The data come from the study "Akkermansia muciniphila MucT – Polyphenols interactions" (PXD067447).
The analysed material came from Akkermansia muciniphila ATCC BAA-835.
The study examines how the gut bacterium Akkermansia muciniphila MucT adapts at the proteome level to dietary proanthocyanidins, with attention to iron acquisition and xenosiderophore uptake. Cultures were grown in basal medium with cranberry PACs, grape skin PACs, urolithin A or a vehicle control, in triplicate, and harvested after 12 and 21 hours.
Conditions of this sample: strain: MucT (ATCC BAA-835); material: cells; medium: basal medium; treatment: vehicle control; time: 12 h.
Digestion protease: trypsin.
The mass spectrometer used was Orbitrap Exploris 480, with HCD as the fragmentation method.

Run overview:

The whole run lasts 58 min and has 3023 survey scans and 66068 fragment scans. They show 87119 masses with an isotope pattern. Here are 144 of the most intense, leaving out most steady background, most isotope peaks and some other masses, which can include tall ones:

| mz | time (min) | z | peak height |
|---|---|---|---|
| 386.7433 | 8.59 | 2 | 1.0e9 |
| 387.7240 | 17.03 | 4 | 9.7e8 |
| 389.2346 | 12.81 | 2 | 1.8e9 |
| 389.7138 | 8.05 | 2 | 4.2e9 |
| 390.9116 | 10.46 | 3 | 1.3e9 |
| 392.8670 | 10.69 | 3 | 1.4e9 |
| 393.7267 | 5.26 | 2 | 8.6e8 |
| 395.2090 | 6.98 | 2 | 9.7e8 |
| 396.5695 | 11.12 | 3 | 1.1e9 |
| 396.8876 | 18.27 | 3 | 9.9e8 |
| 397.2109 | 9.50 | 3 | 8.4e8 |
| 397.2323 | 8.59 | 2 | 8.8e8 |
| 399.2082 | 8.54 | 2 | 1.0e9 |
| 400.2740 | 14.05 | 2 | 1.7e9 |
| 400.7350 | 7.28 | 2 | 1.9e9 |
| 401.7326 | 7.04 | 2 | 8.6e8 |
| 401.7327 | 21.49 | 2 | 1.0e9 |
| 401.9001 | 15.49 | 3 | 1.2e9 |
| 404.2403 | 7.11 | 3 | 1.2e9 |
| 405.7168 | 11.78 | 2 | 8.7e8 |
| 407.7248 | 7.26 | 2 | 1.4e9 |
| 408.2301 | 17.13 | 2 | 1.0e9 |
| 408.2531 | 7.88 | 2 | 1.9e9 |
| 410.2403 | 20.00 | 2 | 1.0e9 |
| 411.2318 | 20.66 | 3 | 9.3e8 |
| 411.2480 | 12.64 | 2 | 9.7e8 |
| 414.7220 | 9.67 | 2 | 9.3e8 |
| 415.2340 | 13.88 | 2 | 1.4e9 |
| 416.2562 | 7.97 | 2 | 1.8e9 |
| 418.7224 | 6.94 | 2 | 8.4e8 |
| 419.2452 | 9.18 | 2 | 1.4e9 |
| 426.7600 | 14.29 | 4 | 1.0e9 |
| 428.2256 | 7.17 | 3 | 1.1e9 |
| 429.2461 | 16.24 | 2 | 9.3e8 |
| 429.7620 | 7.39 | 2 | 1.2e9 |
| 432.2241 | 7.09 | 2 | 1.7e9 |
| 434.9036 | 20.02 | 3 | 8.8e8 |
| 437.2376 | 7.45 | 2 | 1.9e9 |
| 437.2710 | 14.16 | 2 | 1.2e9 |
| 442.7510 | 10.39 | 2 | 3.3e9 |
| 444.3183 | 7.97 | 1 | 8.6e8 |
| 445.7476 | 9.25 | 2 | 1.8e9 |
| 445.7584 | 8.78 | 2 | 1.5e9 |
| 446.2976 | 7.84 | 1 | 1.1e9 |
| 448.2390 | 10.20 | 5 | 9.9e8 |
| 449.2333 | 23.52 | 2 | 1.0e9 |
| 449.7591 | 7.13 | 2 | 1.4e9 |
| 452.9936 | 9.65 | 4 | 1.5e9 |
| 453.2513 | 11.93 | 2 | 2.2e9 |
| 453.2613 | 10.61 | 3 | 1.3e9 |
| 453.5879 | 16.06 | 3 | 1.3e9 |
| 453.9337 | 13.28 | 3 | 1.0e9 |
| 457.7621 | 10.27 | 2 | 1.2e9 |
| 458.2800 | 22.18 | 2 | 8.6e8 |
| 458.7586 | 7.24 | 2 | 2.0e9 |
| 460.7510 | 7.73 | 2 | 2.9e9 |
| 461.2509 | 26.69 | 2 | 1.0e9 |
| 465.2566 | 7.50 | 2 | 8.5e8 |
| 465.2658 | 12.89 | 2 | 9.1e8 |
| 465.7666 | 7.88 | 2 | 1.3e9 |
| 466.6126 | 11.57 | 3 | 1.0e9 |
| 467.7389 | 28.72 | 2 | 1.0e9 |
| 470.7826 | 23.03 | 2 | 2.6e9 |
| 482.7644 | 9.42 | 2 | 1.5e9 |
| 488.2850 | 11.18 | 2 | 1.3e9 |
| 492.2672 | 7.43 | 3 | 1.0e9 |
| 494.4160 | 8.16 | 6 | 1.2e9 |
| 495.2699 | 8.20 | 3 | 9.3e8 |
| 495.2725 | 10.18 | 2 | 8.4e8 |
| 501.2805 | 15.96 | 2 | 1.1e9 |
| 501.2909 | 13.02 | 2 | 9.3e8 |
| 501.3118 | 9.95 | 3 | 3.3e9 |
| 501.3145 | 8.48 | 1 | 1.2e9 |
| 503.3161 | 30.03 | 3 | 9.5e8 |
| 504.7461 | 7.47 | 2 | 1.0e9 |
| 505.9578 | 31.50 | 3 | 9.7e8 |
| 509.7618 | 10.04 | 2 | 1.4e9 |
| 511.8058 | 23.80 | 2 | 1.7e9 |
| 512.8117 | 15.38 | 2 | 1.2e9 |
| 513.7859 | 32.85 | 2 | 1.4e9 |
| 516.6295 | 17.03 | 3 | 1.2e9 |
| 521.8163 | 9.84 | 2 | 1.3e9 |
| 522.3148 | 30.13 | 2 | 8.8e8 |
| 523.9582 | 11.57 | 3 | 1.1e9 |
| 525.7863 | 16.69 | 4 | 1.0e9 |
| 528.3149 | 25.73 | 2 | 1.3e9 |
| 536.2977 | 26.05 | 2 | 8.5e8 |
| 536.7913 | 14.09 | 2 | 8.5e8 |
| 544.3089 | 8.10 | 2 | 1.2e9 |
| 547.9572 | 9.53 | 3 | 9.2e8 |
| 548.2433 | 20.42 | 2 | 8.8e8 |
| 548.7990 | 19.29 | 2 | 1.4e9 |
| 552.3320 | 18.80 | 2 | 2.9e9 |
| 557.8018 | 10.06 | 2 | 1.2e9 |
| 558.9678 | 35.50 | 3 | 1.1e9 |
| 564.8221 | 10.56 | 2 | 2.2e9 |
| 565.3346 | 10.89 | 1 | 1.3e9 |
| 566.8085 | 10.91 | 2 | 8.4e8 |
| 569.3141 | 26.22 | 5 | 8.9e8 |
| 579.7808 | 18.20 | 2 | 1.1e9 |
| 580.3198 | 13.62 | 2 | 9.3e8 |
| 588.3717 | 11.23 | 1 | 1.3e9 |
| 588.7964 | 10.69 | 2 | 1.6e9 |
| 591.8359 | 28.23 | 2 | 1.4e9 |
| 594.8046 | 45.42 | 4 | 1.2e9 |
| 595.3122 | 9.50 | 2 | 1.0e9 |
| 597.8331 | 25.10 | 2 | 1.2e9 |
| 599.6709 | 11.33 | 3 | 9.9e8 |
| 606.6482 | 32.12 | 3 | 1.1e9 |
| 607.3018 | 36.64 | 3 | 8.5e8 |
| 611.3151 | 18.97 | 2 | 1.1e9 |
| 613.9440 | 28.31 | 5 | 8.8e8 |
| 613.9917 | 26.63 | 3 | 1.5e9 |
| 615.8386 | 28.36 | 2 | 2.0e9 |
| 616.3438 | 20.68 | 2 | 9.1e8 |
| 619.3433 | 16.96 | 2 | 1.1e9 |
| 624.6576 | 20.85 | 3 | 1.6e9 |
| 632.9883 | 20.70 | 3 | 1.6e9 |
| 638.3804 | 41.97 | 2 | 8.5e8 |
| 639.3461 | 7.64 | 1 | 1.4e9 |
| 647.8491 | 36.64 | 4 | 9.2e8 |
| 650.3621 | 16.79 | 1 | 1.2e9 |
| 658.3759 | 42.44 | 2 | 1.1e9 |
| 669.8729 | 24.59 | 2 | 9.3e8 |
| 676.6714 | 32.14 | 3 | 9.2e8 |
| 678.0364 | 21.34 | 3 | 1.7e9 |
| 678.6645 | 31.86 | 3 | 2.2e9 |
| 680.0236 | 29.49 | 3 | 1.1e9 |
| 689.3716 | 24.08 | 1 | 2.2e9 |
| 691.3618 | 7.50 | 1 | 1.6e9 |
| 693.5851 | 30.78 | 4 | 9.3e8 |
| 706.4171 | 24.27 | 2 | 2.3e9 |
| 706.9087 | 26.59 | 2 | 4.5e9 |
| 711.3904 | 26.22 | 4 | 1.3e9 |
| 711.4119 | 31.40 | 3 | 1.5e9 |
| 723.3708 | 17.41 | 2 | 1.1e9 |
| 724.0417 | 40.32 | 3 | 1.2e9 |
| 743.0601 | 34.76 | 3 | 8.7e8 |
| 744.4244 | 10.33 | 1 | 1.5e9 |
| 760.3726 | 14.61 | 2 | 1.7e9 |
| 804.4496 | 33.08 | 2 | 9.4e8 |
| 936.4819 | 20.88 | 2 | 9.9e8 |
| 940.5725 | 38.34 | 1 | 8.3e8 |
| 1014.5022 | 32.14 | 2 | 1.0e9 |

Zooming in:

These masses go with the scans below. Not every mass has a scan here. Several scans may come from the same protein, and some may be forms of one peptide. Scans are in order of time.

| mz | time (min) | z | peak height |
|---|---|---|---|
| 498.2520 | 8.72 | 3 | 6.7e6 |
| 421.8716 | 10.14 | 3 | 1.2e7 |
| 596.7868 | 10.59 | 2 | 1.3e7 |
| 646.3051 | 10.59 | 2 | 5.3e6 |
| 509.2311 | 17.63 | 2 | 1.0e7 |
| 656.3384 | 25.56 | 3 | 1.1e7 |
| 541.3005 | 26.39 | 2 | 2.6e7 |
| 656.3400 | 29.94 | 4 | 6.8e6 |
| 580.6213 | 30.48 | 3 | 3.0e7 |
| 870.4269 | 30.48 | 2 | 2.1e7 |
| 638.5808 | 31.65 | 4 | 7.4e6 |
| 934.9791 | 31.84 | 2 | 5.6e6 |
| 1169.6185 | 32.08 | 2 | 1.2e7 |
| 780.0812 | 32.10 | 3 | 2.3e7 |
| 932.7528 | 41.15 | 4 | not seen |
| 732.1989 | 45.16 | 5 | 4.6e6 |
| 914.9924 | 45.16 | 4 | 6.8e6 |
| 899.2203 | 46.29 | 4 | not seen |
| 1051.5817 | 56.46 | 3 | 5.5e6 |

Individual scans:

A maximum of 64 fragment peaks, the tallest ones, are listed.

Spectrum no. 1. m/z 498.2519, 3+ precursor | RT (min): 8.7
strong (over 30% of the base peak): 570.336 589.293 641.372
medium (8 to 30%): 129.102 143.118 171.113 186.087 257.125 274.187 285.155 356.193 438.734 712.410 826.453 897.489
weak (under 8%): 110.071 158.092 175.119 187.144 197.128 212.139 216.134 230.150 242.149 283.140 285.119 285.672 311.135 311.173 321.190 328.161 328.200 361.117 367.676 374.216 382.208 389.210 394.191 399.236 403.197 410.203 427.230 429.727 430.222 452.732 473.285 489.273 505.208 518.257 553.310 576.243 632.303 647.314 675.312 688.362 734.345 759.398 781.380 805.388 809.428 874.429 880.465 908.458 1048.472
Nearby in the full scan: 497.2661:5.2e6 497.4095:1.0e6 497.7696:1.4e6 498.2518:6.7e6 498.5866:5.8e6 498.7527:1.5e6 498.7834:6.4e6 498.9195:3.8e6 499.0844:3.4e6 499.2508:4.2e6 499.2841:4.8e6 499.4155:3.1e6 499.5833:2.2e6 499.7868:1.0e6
Peptide matches:
1. TKSKC[Propionamide]DAVAEDVR (90%)
Protein: Saccharopine dehydrogenase (Amuc_0148, B2ULU8)
Identified fragments: {"158.092": "y1-NH3", "175.119": "y1", "212.139": "b2-H2O", "230.150": "b2", "242.149": "AVA internal", "274.187": "y2", "361.117": "C[Propionamide]DA internal", "367.676": "b6++", "389.210": "y3", "394.191": "b7-H2O++", "403.197": "b7++", "452.732": "b8++", "505.208": "SKC[Propionamide]D internal", "518.257": "y4", "589.293": "y5", "632.303": "y11++", "688.362": "y6", "734.345": "b6", "759.398": "y7", "805.388": "b7", "874.429": "y8", "1048.472": "y9"}

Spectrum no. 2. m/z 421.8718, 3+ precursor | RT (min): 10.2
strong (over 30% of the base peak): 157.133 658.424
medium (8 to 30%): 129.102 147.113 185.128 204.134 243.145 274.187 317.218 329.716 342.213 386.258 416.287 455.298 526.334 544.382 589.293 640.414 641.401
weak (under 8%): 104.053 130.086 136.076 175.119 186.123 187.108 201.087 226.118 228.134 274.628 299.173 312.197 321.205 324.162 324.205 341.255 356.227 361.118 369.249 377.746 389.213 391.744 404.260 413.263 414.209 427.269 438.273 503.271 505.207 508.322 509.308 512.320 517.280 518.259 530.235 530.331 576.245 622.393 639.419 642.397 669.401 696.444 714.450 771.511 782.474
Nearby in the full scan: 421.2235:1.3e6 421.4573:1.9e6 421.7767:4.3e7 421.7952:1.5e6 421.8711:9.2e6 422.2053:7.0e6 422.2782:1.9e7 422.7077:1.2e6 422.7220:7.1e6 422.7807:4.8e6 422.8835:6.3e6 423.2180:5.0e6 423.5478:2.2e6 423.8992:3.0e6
Peptide matches:
1. SKC[Propionamide]DAVAEDVR (40%)
Protein: Saccharopine dehydrogenase (Amuc_0148, B2ULU8), if the peptide is right
Identified fragments: {"175.119": "y1", "274.187": "y2", "389.213": "y3", "505.207": "b4", "518.259": "y4", "576.245": "b5", "589.293": "y5"}

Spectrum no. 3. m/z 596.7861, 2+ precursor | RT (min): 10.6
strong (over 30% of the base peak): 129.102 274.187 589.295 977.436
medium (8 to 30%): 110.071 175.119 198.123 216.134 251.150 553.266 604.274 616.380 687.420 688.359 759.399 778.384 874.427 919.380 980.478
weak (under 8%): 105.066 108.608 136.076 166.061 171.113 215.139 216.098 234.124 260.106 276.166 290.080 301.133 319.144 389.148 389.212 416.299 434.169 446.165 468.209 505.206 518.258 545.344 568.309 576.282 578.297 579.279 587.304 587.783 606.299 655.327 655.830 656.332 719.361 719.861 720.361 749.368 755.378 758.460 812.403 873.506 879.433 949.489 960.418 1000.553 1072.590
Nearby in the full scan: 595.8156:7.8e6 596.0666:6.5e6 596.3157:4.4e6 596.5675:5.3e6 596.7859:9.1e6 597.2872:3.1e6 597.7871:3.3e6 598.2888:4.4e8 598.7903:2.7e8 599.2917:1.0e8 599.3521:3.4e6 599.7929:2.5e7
Against scan 1, this peptide measures about 300.18 Da lighter. Recurring here: scan 1's y1, y2, y3, y4, y5, y6, y7 and y8. Moved by the same mass: scan 1's b6 to 434.169 (b4 here), b7 to 505.206 (b5 here).
Peptide matches:
1. SKCDAVAEDVR (99%)
Protein: Saccharopine dehydrogenase (Amuc_0148, B2ULU8)
Identified fragments: {"171.113": "AV internal", "175.119": "y1", "198.123": "b2-H2O", "216.134": "b2", "274.187": "y2", "290.080": "CDA internal", "301.133": "b3-H2O", "319.144": "b3", "389.148": "CDAV internal", "389.212": "y3", "434.169": "b4", "505.206": "b5", "518.258": "y4", "553.266": "y10++", "576.282": "a6", "587.783": "p-H2O++", "589.295": "y5", "604.274": "b6", "688.359": "y6", "759.399": "y7", "874.427": "y8", "919.380": "b9", "960.418": "y9-NH3", "977.436": "y9"}
Apparently also in the isolation window: IHHDKHHAAYVAGANAAAEKLR, 4+, precursor 595.82. Ions: b2 251.150, y3 416.299, y4 545.344, y5 616.380, y10 1000.553

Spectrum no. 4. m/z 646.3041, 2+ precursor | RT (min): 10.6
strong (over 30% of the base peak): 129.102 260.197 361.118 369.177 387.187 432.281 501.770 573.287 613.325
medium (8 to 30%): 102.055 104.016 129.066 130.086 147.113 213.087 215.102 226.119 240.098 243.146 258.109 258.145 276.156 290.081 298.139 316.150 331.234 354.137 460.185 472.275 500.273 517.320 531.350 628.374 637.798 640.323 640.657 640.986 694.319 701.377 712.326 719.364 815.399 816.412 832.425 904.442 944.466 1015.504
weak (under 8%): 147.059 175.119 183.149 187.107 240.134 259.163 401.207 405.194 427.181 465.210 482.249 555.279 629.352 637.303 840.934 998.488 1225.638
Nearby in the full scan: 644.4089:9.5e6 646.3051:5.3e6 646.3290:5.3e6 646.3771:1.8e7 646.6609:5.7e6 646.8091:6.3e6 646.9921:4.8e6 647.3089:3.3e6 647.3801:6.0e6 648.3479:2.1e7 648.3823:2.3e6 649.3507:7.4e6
Peptide matches:
1. C[Propionamide]DAVAEDVRSR (45%)
Protein: Saccharopine dehydrogenase (Amuc_0148, B2ULU8), if the peptide is right
Identified fragments: {"102.055": "imm E", "147.059": "a1", "175.119": "y1", "290.081": "b2", "361.118": "b3", "460.185": "b4", "501.770": "y9++", "517.320": "y4", "637.303": "p-H2O++", "637.798": "p-NH3++", "815.399": "y7-NH3", "832.425": "y7"}

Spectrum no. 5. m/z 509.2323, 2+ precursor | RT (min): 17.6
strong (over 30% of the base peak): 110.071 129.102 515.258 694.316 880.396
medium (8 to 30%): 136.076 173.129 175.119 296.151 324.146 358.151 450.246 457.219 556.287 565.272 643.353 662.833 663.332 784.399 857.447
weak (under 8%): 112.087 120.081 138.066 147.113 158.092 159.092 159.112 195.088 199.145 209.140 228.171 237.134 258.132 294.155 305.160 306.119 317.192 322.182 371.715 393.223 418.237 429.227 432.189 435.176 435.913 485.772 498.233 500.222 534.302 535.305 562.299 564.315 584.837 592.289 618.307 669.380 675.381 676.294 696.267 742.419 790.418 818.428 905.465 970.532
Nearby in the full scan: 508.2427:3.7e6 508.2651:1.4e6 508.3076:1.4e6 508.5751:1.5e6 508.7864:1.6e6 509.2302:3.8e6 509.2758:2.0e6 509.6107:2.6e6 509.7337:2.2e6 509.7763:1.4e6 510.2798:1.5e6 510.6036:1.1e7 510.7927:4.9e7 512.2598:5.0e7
Peptide matches:
1. HWEDGAFR (99%)
Protein: Saccharopine dehydrogenase (Amuc_0148, B2ULU8)
Identified fragments: {"110.071": "imm H", "112.087": "imm R-NH3", "120.081": "imm F", "158.092": "y1-NH3", "159.092": "imm W", "175.119": "y1", "296.151": "a2", "305.160": "y2-NH3", "324.146": "b2", "393.223": "y3", "432.189": "y7-NH3++", "435.176": "b3-H2O", "450.246": "y4", "500.222": "p-H2O++", "565.272": "y5", "694.316": "y6", "696.267": "b6", "880.396": "y7"}

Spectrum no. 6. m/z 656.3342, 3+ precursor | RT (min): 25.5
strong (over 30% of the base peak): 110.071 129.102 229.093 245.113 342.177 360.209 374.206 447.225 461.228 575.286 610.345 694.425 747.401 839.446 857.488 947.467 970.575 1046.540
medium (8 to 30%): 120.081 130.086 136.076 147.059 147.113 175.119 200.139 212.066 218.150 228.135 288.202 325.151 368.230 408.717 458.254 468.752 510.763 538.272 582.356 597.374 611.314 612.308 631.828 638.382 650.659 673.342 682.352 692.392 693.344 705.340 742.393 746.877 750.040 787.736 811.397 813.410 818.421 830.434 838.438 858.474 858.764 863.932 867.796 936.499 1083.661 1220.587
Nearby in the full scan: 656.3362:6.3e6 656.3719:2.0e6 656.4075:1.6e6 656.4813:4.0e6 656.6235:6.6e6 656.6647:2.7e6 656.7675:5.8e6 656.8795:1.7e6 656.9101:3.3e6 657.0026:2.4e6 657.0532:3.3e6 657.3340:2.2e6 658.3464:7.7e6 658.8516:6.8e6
Peptide matches:
1. RGLPWHC[Propionamide]VELTEEQAK (90%)
Protein: Saccharopine dehydrogenase (Amuc_0148, B2ULU8)
Identified fragments: {"110.071": "imm H", "129.102": "y1-H2O", "130.086": "y1-NH3", "147.113": "y1", "200.139": "y2-H2O", "218.150": "y2", "374.206": "b6++", "461.228": "b7++", "510.763": "b8++", "575.286": "b9++", "610.345": "b5", "631.828": "b10++", "650.659": "p-NH3+++", "673.342": "b11-H2O++", "682.352": "b11++", "705.340": "y6", "746.877": "b12++", "747.401": "b6", "811.397": "b13++", "818.421": "y7", "947.467": "y8", "1046.540": "y9", "1220.587": "y10"}

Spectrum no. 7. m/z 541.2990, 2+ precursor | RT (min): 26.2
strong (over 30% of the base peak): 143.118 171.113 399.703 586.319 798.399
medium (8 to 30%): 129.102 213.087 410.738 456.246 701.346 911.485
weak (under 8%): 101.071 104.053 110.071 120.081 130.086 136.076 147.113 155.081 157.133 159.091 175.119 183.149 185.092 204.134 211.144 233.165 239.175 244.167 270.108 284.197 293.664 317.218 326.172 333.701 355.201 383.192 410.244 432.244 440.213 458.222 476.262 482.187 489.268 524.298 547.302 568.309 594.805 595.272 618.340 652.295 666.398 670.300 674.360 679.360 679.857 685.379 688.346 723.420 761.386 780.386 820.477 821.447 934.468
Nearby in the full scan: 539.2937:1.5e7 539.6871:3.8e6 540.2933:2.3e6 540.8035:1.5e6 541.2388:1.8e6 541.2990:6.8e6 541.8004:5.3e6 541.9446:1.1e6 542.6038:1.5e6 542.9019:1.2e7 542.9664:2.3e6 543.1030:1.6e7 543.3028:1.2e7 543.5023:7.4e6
Peptide matches:
1. AVLPDPGDLGK (99%)
Protein: Saccharopine dehydrogenase (Amuc_0148, B2ULU8)
Identified fragments: {"129.102": "y1-H2O", "130.086": "y1-NH3", "143.118": "a2", "147.113": "y1", "155.081": "PG internal", "171.113": "b2", "183.149": "LP-CO internal", "185.092": "PD-CO internal", "204.134": "y2", "211.144": "LP internal", "213.087": "PD internal", "270.108": "DPG internal", "284.197": "b3", "293.664": "y6++", "317.218": "y3", "326.172": "LPD internal", "383.192": "PGDL internal", "399.703": "y8++", "432.244": "y4", "440.213": "PGDLG internal", "456.246": "y9++", "482.187": "PDPGD internal", "489.268": "y5", "568.309": "y6-H2O", "586.319": "y6", "595.272": "PDPGDL internal", "701.346": "y7", "780.386": "y8-H2O", "798.399": "y8", "911.485": "y9"}

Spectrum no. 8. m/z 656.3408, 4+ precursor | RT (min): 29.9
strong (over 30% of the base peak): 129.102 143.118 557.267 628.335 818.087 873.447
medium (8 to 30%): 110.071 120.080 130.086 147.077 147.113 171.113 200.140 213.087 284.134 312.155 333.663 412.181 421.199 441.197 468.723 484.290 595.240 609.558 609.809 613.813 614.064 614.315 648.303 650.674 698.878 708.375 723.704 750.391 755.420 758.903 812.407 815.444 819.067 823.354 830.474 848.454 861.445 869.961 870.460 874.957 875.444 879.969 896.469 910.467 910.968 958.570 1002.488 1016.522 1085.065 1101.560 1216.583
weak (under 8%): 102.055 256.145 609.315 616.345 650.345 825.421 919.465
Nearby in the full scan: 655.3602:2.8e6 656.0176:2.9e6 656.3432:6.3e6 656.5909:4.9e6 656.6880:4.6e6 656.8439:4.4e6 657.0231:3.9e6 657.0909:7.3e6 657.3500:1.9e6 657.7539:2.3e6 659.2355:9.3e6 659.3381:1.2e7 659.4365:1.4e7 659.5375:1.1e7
Peptide matches:
1. GLPWHC[Propionamide]VELTEEQAKTLKVNQQ (70%)
Protein: Saccharopine dehydrogenase (Amuc_0148, B2ULU8), if the peptide is right
Identified fragments: {"102.055": "imm E", "110.071": "imm H", "143.118": "a2", "147.077": "y1", "171.113": "b2", "421.199": "PWH internal", "613.813": "y20++++", "614.064": "y20++++ 13C", "614.315": "y20++++ 13C2", "616.345": "y5", "708.375": "y12++", "723.704": "y18+++", "750.391": "y13-NH3++", "758.903": "y13++", "815.444": "y14++", "818.087": "y20+++", "823.354": "PWHC[Propionamide]VE internal", "830.474": "y7", "879.969": "y15++", "958.570": "y8", "1016.522": "y17++", "1085.065": "y18++"}

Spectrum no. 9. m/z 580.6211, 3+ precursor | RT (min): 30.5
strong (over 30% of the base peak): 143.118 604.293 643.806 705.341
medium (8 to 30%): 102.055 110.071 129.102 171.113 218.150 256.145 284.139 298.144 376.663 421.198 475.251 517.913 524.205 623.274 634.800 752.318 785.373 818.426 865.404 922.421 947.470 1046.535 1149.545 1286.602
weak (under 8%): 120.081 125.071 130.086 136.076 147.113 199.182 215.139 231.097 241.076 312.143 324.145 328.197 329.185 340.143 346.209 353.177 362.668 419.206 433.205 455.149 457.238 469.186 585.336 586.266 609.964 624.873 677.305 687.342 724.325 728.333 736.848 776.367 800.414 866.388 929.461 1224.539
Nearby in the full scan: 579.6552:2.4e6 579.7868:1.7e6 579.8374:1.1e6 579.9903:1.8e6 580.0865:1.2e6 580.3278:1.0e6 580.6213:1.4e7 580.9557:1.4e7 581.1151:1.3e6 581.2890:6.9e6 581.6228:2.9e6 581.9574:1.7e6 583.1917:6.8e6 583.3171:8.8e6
Against scan 6, the neutral mass is about 227.14 Da lighter. The peaks in common include scan 6's y1, y2, y6, y7, y8 and y9.
Peptide matches:
1. GLPWHCVELTEEQAK (99%)
Protein: Saccharopine dehydrogenase (Amuc_0148, B2ULU8)
Identified fragments: {"102.055": "imm E", "110.071": "imm H", "129.102": "y1-H2O", "130.086": "y1-NH3", "143.118": "a2", "147.113": "y1", "171.113": "b2", "215.139": "LT internal", "218.150": "y2", "231.097": "TE internal", "241.076": "HC internal", "256.145": "PW-CO internal", "284.139": "PW internal", "324.145": "WH internal", "328.197": "y3-H2O", "329.185": "y3-NH3", "340.143": "HCV internal", "346.209": "y3", "353.177": "y6++", "421.198": "PWH internal", "457.238": "y4-H2O", "469.186": "HCVE internal", "475.251": "y4", "524.205": "PWHC internal", "604.293": "y5", "623.274": "PWHCV internal", "634.800": "y11-H2O++", "643.806": "y11++", "705.341": "y6", "728.333": "y12-NH3++", "736.848": "y12++", "752.318": "PWHCVE internal", "776.367": "y13-H2O++", "785.373": "y13++", "800.414": "y7-H2O", "818.426": "y7", "922.421": "b8", "929.461": "y8-H2O", "947.470": "y8", "1046.535": "y9", "1149.545": "y10", "1286.602": "y11"}

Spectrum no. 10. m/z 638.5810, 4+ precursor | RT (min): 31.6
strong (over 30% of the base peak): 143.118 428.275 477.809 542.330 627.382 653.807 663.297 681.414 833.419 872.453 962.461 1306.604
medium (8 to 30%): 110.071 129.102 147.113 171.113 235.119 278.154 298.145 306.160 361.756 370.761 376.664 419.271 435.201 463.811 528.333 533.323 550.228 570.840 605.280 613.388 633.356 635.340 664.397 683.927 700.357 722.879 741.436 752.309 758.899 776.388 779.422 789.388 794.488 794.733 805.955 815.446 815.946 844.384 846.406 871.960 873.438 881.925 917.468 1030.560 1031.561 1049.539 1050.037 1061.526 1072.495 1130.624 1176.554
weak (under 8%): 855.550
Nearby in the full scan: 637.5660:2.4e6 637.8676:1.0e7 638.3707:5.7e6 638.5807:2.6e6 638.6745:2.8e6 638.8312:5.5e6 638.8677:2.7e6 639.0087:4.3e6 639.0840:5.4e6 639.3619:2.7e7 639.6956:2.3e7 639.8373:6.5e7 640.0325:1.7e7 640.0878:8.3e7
Relative to scan 9, this peptide measures about 811.45 Da heavier. The peaks in common include scan 9's b2. Shifted by that mass, divided by the ion's charge: that scan's y6++ to 758.899 (y13++ here), y11++ to 1049.539 (y18++ here).
Peptide matches:
1. GLPWHCVELTEEQAKTLKVNQQ (60%)
2. NGMSYEGRVLVRPKGGTLSTADDK (10%)
Protein: Saccharopine dehydrogenase (Amuc_0148, B2ULU8), if the peptide is right
Identified fragments (first sequence): {"110.071": "imm H", "143.118": "a2", "171.113": "b2", "635.340": "y11-NH3++", "758.899": "y13++", "815.446": "y14++", "815.946": "y14++ 13C", "1049.539": "y18++", "1050.037": "y18++ 13C"}
Apparently also in the isolation window: RLKTKLDVEGILDEMR, 3+, precursor 639.36. Ions: y2 306.160, y3 435.201, y4 550.228, y7 833.419, y8 962.461, y9 1061.526, y10 1176.554

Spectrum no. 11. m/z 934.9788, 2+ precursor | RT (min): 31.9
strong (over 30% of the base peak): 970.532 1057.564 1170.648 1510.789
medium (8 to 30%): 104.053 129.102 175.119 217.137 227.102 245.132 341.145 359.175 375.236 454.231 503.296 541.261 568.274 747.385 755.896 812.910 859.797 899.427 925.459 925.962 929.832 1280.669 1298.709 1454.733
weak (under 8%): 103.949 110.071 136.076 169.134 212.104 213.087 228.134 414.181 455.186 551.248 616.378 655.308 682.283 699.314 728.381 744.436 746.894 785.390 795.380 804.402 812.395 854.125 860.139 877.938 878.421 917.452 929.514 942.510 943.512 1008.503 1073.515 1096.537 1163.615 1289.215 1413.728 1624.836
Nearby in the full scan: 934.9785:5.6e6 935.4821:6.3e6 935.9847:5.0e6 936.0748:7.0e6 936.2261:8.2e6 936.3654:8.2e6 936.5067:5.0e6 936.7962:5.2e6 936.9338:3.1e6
Peptide matches:
1. MINPDQLSPEQIQSIR (99%)
Protein: Uncharacterized protein (Amuc_1127, B2UR68)
Identified fragments: {"104.053": "imm M", "175.119": "y1", "212.104": "NP internal", "213.087": "PD internal", "217.137": "a2", "227.102": "PE internal", "228.134": "IN internal", "245.132": "b2", "341.145": "PDQ internal", "359.175": "b3", "375.236": "y3", "454.231": "PDQL internal", "455.186": "NPDQ internal", "503.296": "y4", "541.261": "PDQLS internal", "616.378": "y5", "682.283": "b6-NH3", "699.314": "b6", "744.436": "y6", "746.894": "y13-H2O++", "747.385": "y13-NH3++", "755.896": "y13++", "804.402": "y14-NH3++", "812.395": "b7", "812.910": "y14++", "899.427": "b8", "970.532": "y8", "1057.564": "y9", "1170.648": "y10", "1298.709": "y11", "1413.728": "y12", "1510.789": "y13", "1624.836": "y14"}

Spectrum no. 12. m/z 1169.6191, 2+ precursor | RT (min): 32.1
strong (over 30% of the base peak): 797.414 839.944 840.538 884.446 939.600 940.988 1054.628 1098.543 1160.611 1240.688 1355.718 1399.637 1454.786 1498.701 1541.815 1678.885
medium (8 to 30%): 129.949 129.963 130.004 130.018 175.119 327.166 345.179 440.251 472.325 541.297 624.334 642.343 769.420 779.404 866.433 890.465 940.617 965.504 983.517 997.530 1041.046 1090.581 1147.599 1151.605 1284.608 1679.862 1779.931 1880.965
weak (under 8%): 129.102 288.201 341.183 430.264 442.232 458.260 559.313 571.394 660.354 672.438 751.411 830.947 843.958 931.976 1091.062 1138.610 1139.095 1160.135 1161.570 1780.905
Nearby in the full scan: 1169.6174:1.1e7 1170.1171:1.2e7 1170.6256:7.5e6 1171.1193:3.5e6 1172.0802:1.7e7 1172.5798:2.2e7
Peptide matches:
1. TGVSITTHSVDADDVPATVALIR (99%)
Protein: Saccharopine dehydrogenase (Amuc_0148, B2ULU8)
Identified fragments: {"175.119": "y1", "288.201": "y2", "327.166": "b4-H2O", "345.179": "b4", "430.264": "a5", "440.251": "b5-H2O", "458.260": "b5", "472.325": "y4", "541.297": "b6-H2O", "559.313": "b6", "571.394": "y5", "642.343": "b7-H2O", "660.354": "b7", "672.438": "y6", "769.420": "a8", "779.404": "b8-H2O", "797.414": "b8", "839.944": "y16++", "840.538": "y8", "866.433": "b9-H2O", "884.446": "b9", "890.465": "y17++", "931.976": "y18-H2O++", "939.600": "y9", "940.988": "y18++", "965.504": "b10-H2O", "983.517": "b10", "997.530": "y19++", "1041.046": "y20++", "1054.628": "y10", "1090.581": "y21++", "1098.543": "b11", "1160.611": "p-H2O++", "1240.688": "y12", "1284.608": "b13", "1355.718": "y13", "1399.637": "b14", "1454.786": "y14", "1498.701": "b15", "1541.815": "y15", "1678.885": "y16", "1779.931": "y17", "1880.965": "y18"}

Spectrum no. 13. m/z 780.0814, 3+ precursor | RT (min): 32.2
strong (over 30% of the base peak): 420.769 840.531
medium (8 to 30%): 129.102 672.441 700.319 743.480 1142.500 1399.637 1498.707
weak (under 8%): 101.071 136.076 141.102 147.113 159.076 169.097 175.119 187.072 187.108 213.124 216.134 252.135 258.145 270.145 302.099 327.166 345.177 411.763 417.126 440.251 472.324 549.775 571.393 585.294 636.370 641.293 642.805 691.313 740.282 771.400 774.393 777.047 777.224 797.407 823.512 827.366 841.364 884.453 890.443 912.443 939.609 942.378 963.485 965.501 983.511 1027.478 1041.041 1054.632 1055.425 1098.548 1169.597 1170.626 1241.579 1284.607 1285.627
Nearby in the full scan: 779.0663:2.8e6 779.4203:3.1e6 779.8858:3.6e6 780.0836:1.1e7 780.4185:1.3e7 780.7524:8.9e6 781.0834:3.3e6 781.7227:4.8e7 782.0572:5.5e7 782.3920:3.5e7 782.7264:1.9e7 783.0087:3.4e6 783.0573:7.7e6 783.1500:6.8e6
Same neutral mass as scan 12, in a different charge state and at about the same time. The peaks in common include that scan's y1, y4, y5, y6, y8, y9, y10 and y20++.
Peptide matches:
1. TGVSITTHSVDADDVPATVALIR (99%)
Protein: Saccharopine dehydrogenase (Amuc_0148, B2ULU8)
Identified fragments: {"141.102": "PA-CO internal", "159.076": "b2", "169.097": "PA internal", "175.119": "y1", "187.072": "DA internal", "187.108": "VS internal", "252.135": "PAT-H2O internal", "258.145": "b3", "270.145": "PAT internal", "302.099": "DAD internal", "327.166": "b4-H2O", "345.177": "b4", "411.763": "y8-H2O++", "417.126": "DADD internal", "420.769": "y8++", "440.251": "b5-H2O", "472.324": "y4", "549.775": "b11++", "571.393": "y5", "585.294": "b12++", "642.805": "b13++", "672.441": "y6", "691.313": "b14-H2O++", "700.319": "b14++", "743.480": "y7", "797.407": "b8", "823.512": "y8-NH3", "840.531": "y8", "884.453": "b9", "939.609": "y9", "965.501": "b10-H2O", "983.511": "b10", "1041.041": "y20++", "1054.632": "y10", "1098.548": "b11", "1284.607": "b13", "1399.637": "b14", "1498.707": "b15"}

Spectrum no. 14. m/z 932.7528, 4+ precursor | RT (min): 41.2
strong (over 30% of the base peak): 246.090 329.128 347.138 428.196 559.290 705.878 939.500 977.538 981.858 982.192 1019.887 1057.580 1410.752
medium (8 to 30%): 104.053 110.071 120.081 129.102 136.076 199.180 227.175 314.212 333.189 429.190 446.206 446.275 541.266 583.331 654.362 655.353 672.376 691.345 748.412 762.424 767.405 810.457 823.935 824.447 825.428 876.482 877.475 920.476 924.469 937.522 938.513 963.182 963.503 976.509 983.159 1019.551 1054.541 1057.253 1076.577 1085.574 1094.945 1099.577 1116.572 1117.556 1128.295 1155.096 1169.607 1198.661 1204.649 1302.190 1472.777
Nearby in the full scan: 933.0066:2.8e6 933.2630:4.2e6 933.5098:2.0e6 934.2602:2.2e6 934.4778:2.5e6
Peptide matches:
1. MNTVLIIGAGGVGHVVANKC[Propionamide]AQLPDIFQNIHLASR (65%)
Protein: Saccharopine dehydrogenase (Amuc_0148, B2ULU8), if the peptide is right
Identified fragments: {"104.053": "imm M", "110.071": "imm H", "120.081": "imm F", "199.180": "LI-CO internal", "227.175": "LI internal", "246.090": "b2", "329.128": "b3-H2O", "333.189": "y3", "347.138": "b3", "428.196": "b4-H2O", "446.206": "b4", "446.275": "y4", "559.290": "b5", "583.331": "y5", "654.362": "b6-H2O", "655.353": "b6-NH3", "672.376": "b6", "705.878": "y12++", "762.424": "y13++", "810.457": "y7", "938.513": "y8", "981.858": "y28+++", "982.192": "y28+++ 13C", "1019.551": "y29+++", "1019.887": "y29+++ 13C", "1057.253": "y30+++", "1057.580": "y30+++ 13C", "1085.574": "y9", "1094.945": "y31+++", "1155.096": "y20++", "1198.661": "y10", "1204.649": "y21++", "1410.752": "y12"}

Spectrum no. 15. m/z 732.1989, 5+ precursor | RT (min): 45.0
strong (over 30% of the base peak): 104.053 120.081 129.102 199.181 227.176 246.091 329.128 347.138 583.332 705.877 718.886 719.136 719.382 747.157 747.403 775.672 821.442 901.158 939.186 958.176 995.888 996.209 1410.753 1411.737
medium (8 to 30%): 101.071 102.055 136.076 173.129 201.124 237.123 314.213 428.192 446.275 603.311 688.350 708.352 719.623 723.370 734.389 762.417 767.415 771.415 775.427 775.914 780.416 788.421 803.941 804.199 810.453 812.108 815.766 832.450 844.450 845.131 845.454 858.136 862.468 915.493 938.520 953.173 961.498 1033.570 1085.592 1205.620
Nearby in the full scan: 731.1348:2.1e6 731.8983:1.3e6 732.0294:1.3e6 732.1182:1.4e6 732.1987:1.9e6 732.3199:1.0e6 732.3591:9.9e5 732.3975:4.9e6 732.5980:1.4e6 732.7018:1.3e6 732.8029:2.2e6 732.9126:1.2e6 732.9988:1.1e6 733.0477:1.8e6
Peptide matches:
1. MNTVLIIGAGGVGHVVANKCAQLPDIFQNIHLASR (90%)
Protein: Saccharopine dehydrogenase (Amuc_0148, B2ULU8)
Identified fragments: {"101.071": "imm Q", "104.053": "imm M", "120.081": "imm F", "246.091": "b2", "329.128": "b3-H2O", "347.138": "b3", "428.192": "b4-H2O", "446.275": "y4", "583.332": "y5", "705.877": "y12++", "762.417": "y13++", "810.453": "y7", "844.450": "y23+++", "858.136": "b26+++", "915.493": "y26+++", "938.520": "y8", "958.176": "y28+++", "1033.570": "y30+++", "1085.592": "y9", "1410.753": "y12"}

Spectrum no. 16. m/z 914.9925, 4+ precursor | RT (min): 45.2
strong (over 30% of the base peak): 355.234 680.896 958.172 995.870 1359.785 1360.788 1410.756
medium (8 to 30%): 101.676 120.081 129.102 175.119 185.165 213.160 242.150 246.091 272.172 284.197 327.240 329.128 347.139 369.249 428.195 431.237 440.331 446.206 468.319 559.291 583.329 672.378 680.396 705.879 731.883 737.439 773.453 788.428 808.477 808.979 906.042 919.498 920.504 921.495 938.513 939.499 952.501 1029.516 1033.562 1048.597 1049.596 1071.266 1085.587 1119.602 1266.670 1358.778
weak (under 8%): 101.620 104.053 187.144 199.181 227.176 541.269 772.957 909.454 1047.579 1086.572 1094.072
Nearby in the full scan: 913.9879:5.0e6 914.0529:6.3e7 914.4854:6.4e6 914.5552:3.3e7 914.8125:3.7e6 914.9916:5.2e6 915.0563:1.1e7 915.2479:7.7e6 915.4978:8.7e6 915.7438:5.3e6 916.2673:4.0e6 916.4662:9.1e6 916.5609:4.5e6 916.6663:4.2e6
Same neutral mass as scan 15, at another charge and at about the same time. Shared peaks include scan 15's b3, y5, y8, y9, y12, y12++, y28+++ and y30+++.
Peptide matches:
1. MNTVLIIGAGGVGHVVANKCAQLPDIFQNIHLASR (90%)
Protein: Saccharopine dehydrogenase (Amuc_0148, B2ULU8)
Identified fragments: {"104.053": "imm M", "120.081": "imm F", "175.119": "y1", "242.150": "IGA internal", "246.091": "b2", "329.128": "b3-H2O", "347.139": "b3", "428.195": "b4-H2O", "446.206": "b4", "559.291": "b5", "583.329": "y5", "672.378": "b6", "705.879": "y12++", "920.504": "y8-H2O", "921.495": "y8-NH3", "938.513": "y8", "958.172": "y28+++", "995.870": "y29+++", "1033.562": "y30+++", "1071.266": "y31+++", "1085.587": "y9", "1119.602": "y20++", "1410.756": "y12"}
Apparently also in the isolation window: IVAALPTIKFLLDQGAR, 2+, precursor 913.55. Ions: b2 213.160, b3 284.197, b4 355.234, y4 431.237, b5 468.319, y8 919.498, y12 1358.778

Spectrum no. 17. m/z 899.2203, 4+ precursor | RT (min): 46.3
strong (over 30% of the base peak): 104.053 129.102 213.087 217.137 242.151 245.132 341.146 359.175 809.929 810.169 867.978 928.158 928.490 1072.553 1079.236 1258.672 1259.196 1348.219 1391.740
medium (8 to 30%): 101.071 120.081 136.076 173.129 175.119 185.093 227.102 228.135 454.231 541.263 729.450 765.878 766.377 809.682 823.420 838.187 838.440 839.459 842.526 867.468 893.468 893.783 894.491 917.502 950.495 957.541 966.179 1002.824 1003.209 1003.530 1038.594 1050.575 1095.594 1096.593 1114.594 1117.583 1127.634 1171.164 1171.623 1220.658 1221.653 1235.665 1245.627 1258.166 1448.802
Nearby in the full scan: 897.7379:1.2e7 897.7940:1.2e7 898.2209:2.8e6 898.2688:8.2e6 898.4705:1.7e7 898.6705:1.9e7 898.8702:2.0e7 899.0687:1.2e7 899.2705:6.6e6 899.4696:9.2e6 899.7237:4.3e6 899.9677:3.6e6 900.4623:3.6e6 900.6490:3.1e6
Against scan 11, the neutral mass is about 1724.91 Da heavier. Shared peaks include that scan's b2, b3 and y1.
Peptide matches:
1. MINPDQLSPEQIQSIRTWAEEGLDLNAIQKR (90%)
Protein: Uncharacterized protein (Amuc_1127, B2UR68)
Identified fragments: {"101.071": "imm Q", "104.053": "imm M", "175.119": "y1", "217.137": "a2", "245.132": "b2", "341.146": "PDQ internal", "359.175": "b3", "454.231": "PDQL internal", "541.263": "PDQLS internal", "729.450": "y6", "838.187": "y29++++", "838.440": "y29++++ 13C", "842.526": "y7", "928.158": "y24+++", "928.490": "y24+++ 13C", "950.495": "y16++", "957.541": "y8", "1050.575": "y18++", "1079.236": "y28+++", "1114.594": "y19++", "1127.634": "y10", "1348.219": "y23++", "1391.740": "y24++"}

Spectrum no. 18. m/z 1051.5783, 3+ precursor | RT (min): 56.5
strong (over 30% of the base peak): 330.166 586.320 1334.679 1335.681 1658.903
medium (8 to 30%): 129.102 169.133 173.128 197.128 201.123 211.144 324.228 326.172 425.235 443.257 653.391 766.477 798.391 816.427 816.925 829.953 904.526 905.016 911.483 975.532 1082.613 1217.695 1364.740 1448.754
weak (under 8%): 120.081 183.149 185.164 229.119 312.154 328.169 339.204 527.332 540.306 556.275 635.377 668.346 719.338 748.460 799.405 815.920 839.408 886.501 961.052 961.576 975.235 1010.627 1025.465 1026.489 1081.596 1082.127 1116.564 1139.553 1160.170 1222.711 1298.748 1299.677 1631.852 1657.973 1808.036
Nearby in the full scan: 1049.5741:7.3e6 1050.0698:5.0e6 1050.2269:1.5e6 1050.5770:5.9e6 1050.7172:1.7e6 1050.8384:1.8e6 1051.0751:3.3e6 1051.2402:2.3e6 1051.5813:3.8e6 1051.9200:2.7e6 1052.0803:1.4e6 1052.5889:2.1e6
Against scan 7, the neutral mass is about 2071.13 Da heavier. Recurring here: scan 7's y6, y8 and y9.
Peptide matches:
1. IDPVMYN[Deamidated]GVEIIPLQFLKAVLPDPGDLGK (70%)
2. IDPVMYNGVEIIPLQFLKAVLPDPGDLGK isolated at M+1 (20%)
Protein: Saccharopine dehydrogenase (Amuc_0148, B2ULU8)
Identified fragments (first sequence): {"120.081": "imm F", "129.102": "y1-H2O", "201.123": "a2", "229.119": "b2", "312.154": "DPV internal", "324.228": "IIP internal", "326.172": "b3", "328.169": "PVM internal", "339.204": "PLQ internal", "425.235": "b4", "556.275": "b5", "586.320": "y6", "719.338": "b6", "798.391": "y8", "904.526": "y17++", "911.483": "y9", "961.052": "y18++", "975.532": "y27+++", "1081.596": "y11", "1082.127": "y20++", "1160.170": "y22++", "1217.695": "y23++", "1364.740": "y25++", "1808.036": "y17"}

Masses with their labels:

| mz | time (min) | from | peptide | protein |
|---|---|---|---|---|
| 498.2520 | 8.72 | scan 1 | TKSKC[Propionamide]DAVAEDVR | Saccharopine dehydrogenase (B2ULU8) |
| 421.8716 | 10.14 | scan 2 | SKC[Propionamide]DAVAEDVR (only a guess) | Saccharopine dehydrogenase (B2ULU8), if the peptide is right |
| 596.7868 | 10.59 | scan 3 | SKCDAVAEDVR | Saccharopine dehydrogenase (B2ULU8) |
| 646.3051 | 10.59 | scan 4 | C[Propionamide]DAVAEDVRSR (only a guess) | Saccharopine dehydrogenase (B2ULU8), if the peptide is right |
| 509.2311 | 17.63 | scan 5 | HWEDGAFR | Saccharopine dehydrogenase (B2ULU8) |
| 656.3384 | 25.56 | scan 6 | RGLPWHC[Propionamide]VELTEEQAK | Saccharopine dehydrogenase (B2ULU8) |
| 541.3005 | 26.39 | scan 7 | AVLPDPGDLGK | Saccharopine dehydrogenase (B2ULU8) |
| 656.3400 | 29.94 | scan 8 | GLPWHC[Propionamide]VELTEEQAKTLKVNQQ (uncertain) | Saccharopine dehydrogenase (B2ULU8), if the peptide is right |
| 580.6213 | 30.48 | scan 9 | GLPWHCVELTEEQAK | Saccharopine dehydrogenase (B2ULU8) |
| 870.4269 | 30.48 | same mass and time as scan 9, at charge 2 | GLPWHCVELTEEQAK | Saccharopine dehydrogenase (B2ULU8) |
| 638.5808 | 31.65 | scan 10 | GLPWHCVELTEEQAKTLKVNQQ (uncertain) | Saccharopine dehydrogenase (B2ULU8), if the peptide is right |
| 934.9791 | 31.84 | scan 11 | MINPDQLSPEQIQSIR | Uncharacterized protein (B2UR68) |
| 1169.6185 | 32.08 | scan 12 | TGVSITTHSVDADDVPATVALIR | Saccharopine dehydrogenase (B2ULU8) |
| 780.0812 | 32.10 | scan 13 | TGVSITTHSVDADDVPATVALIR | Saccharopine dehydrogenase (B2ULU8) |
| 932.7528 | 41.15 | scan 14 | MNTVLIIGAGGVGHVVANKC[Propionamide]AQLPDIFQNIHLASR (uncertain) | Saccharopine dehydrogenase (B2ULU8), if the peptide is right |
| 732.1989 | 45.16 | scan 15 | MNTVLIIGAGGVGHVVANKCAQLPDIFQNIHLASR | Saccharopine dehydrogenase (B2ULU8) |
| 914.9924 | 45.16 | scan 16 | MNTVLIIGAGGVGHVVANKCAQLPDIFQNIHLASR | Saccharopine dehydrogenase (B2ULU8) |
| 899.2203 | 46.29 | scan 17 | MINPDQLSPEQIQSIRTWAEEGLDLNAIQKR | Uncharacterized protein (B2UR68) |
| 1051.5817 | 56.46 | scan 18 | IDPVMYN[Deamidated]GVEIIPLQFLKAVLPDPGDLGK (uncertain) | Saccharopine dehydrogenase (B2ULU8) |

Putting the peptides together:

- Scans 1, 3, 5, 6, 7, 9, 12, 13, 15, 16 and 18: 9 peptides of Saccharopine dehydrogenase (Amuc_0148, B2ULU8). These scans cover residues 1-48, 51-73, 198-205, 273-301 and 387-402 of its 409 residues. Scans 2, 4, 8, 10 and 14 may belong here too.
- Scans 11 and 17: 2 peptides of Uncharacterized protein (Amuc_1127, B2UR68). These scans cover residues 1-31 of its 153 residues.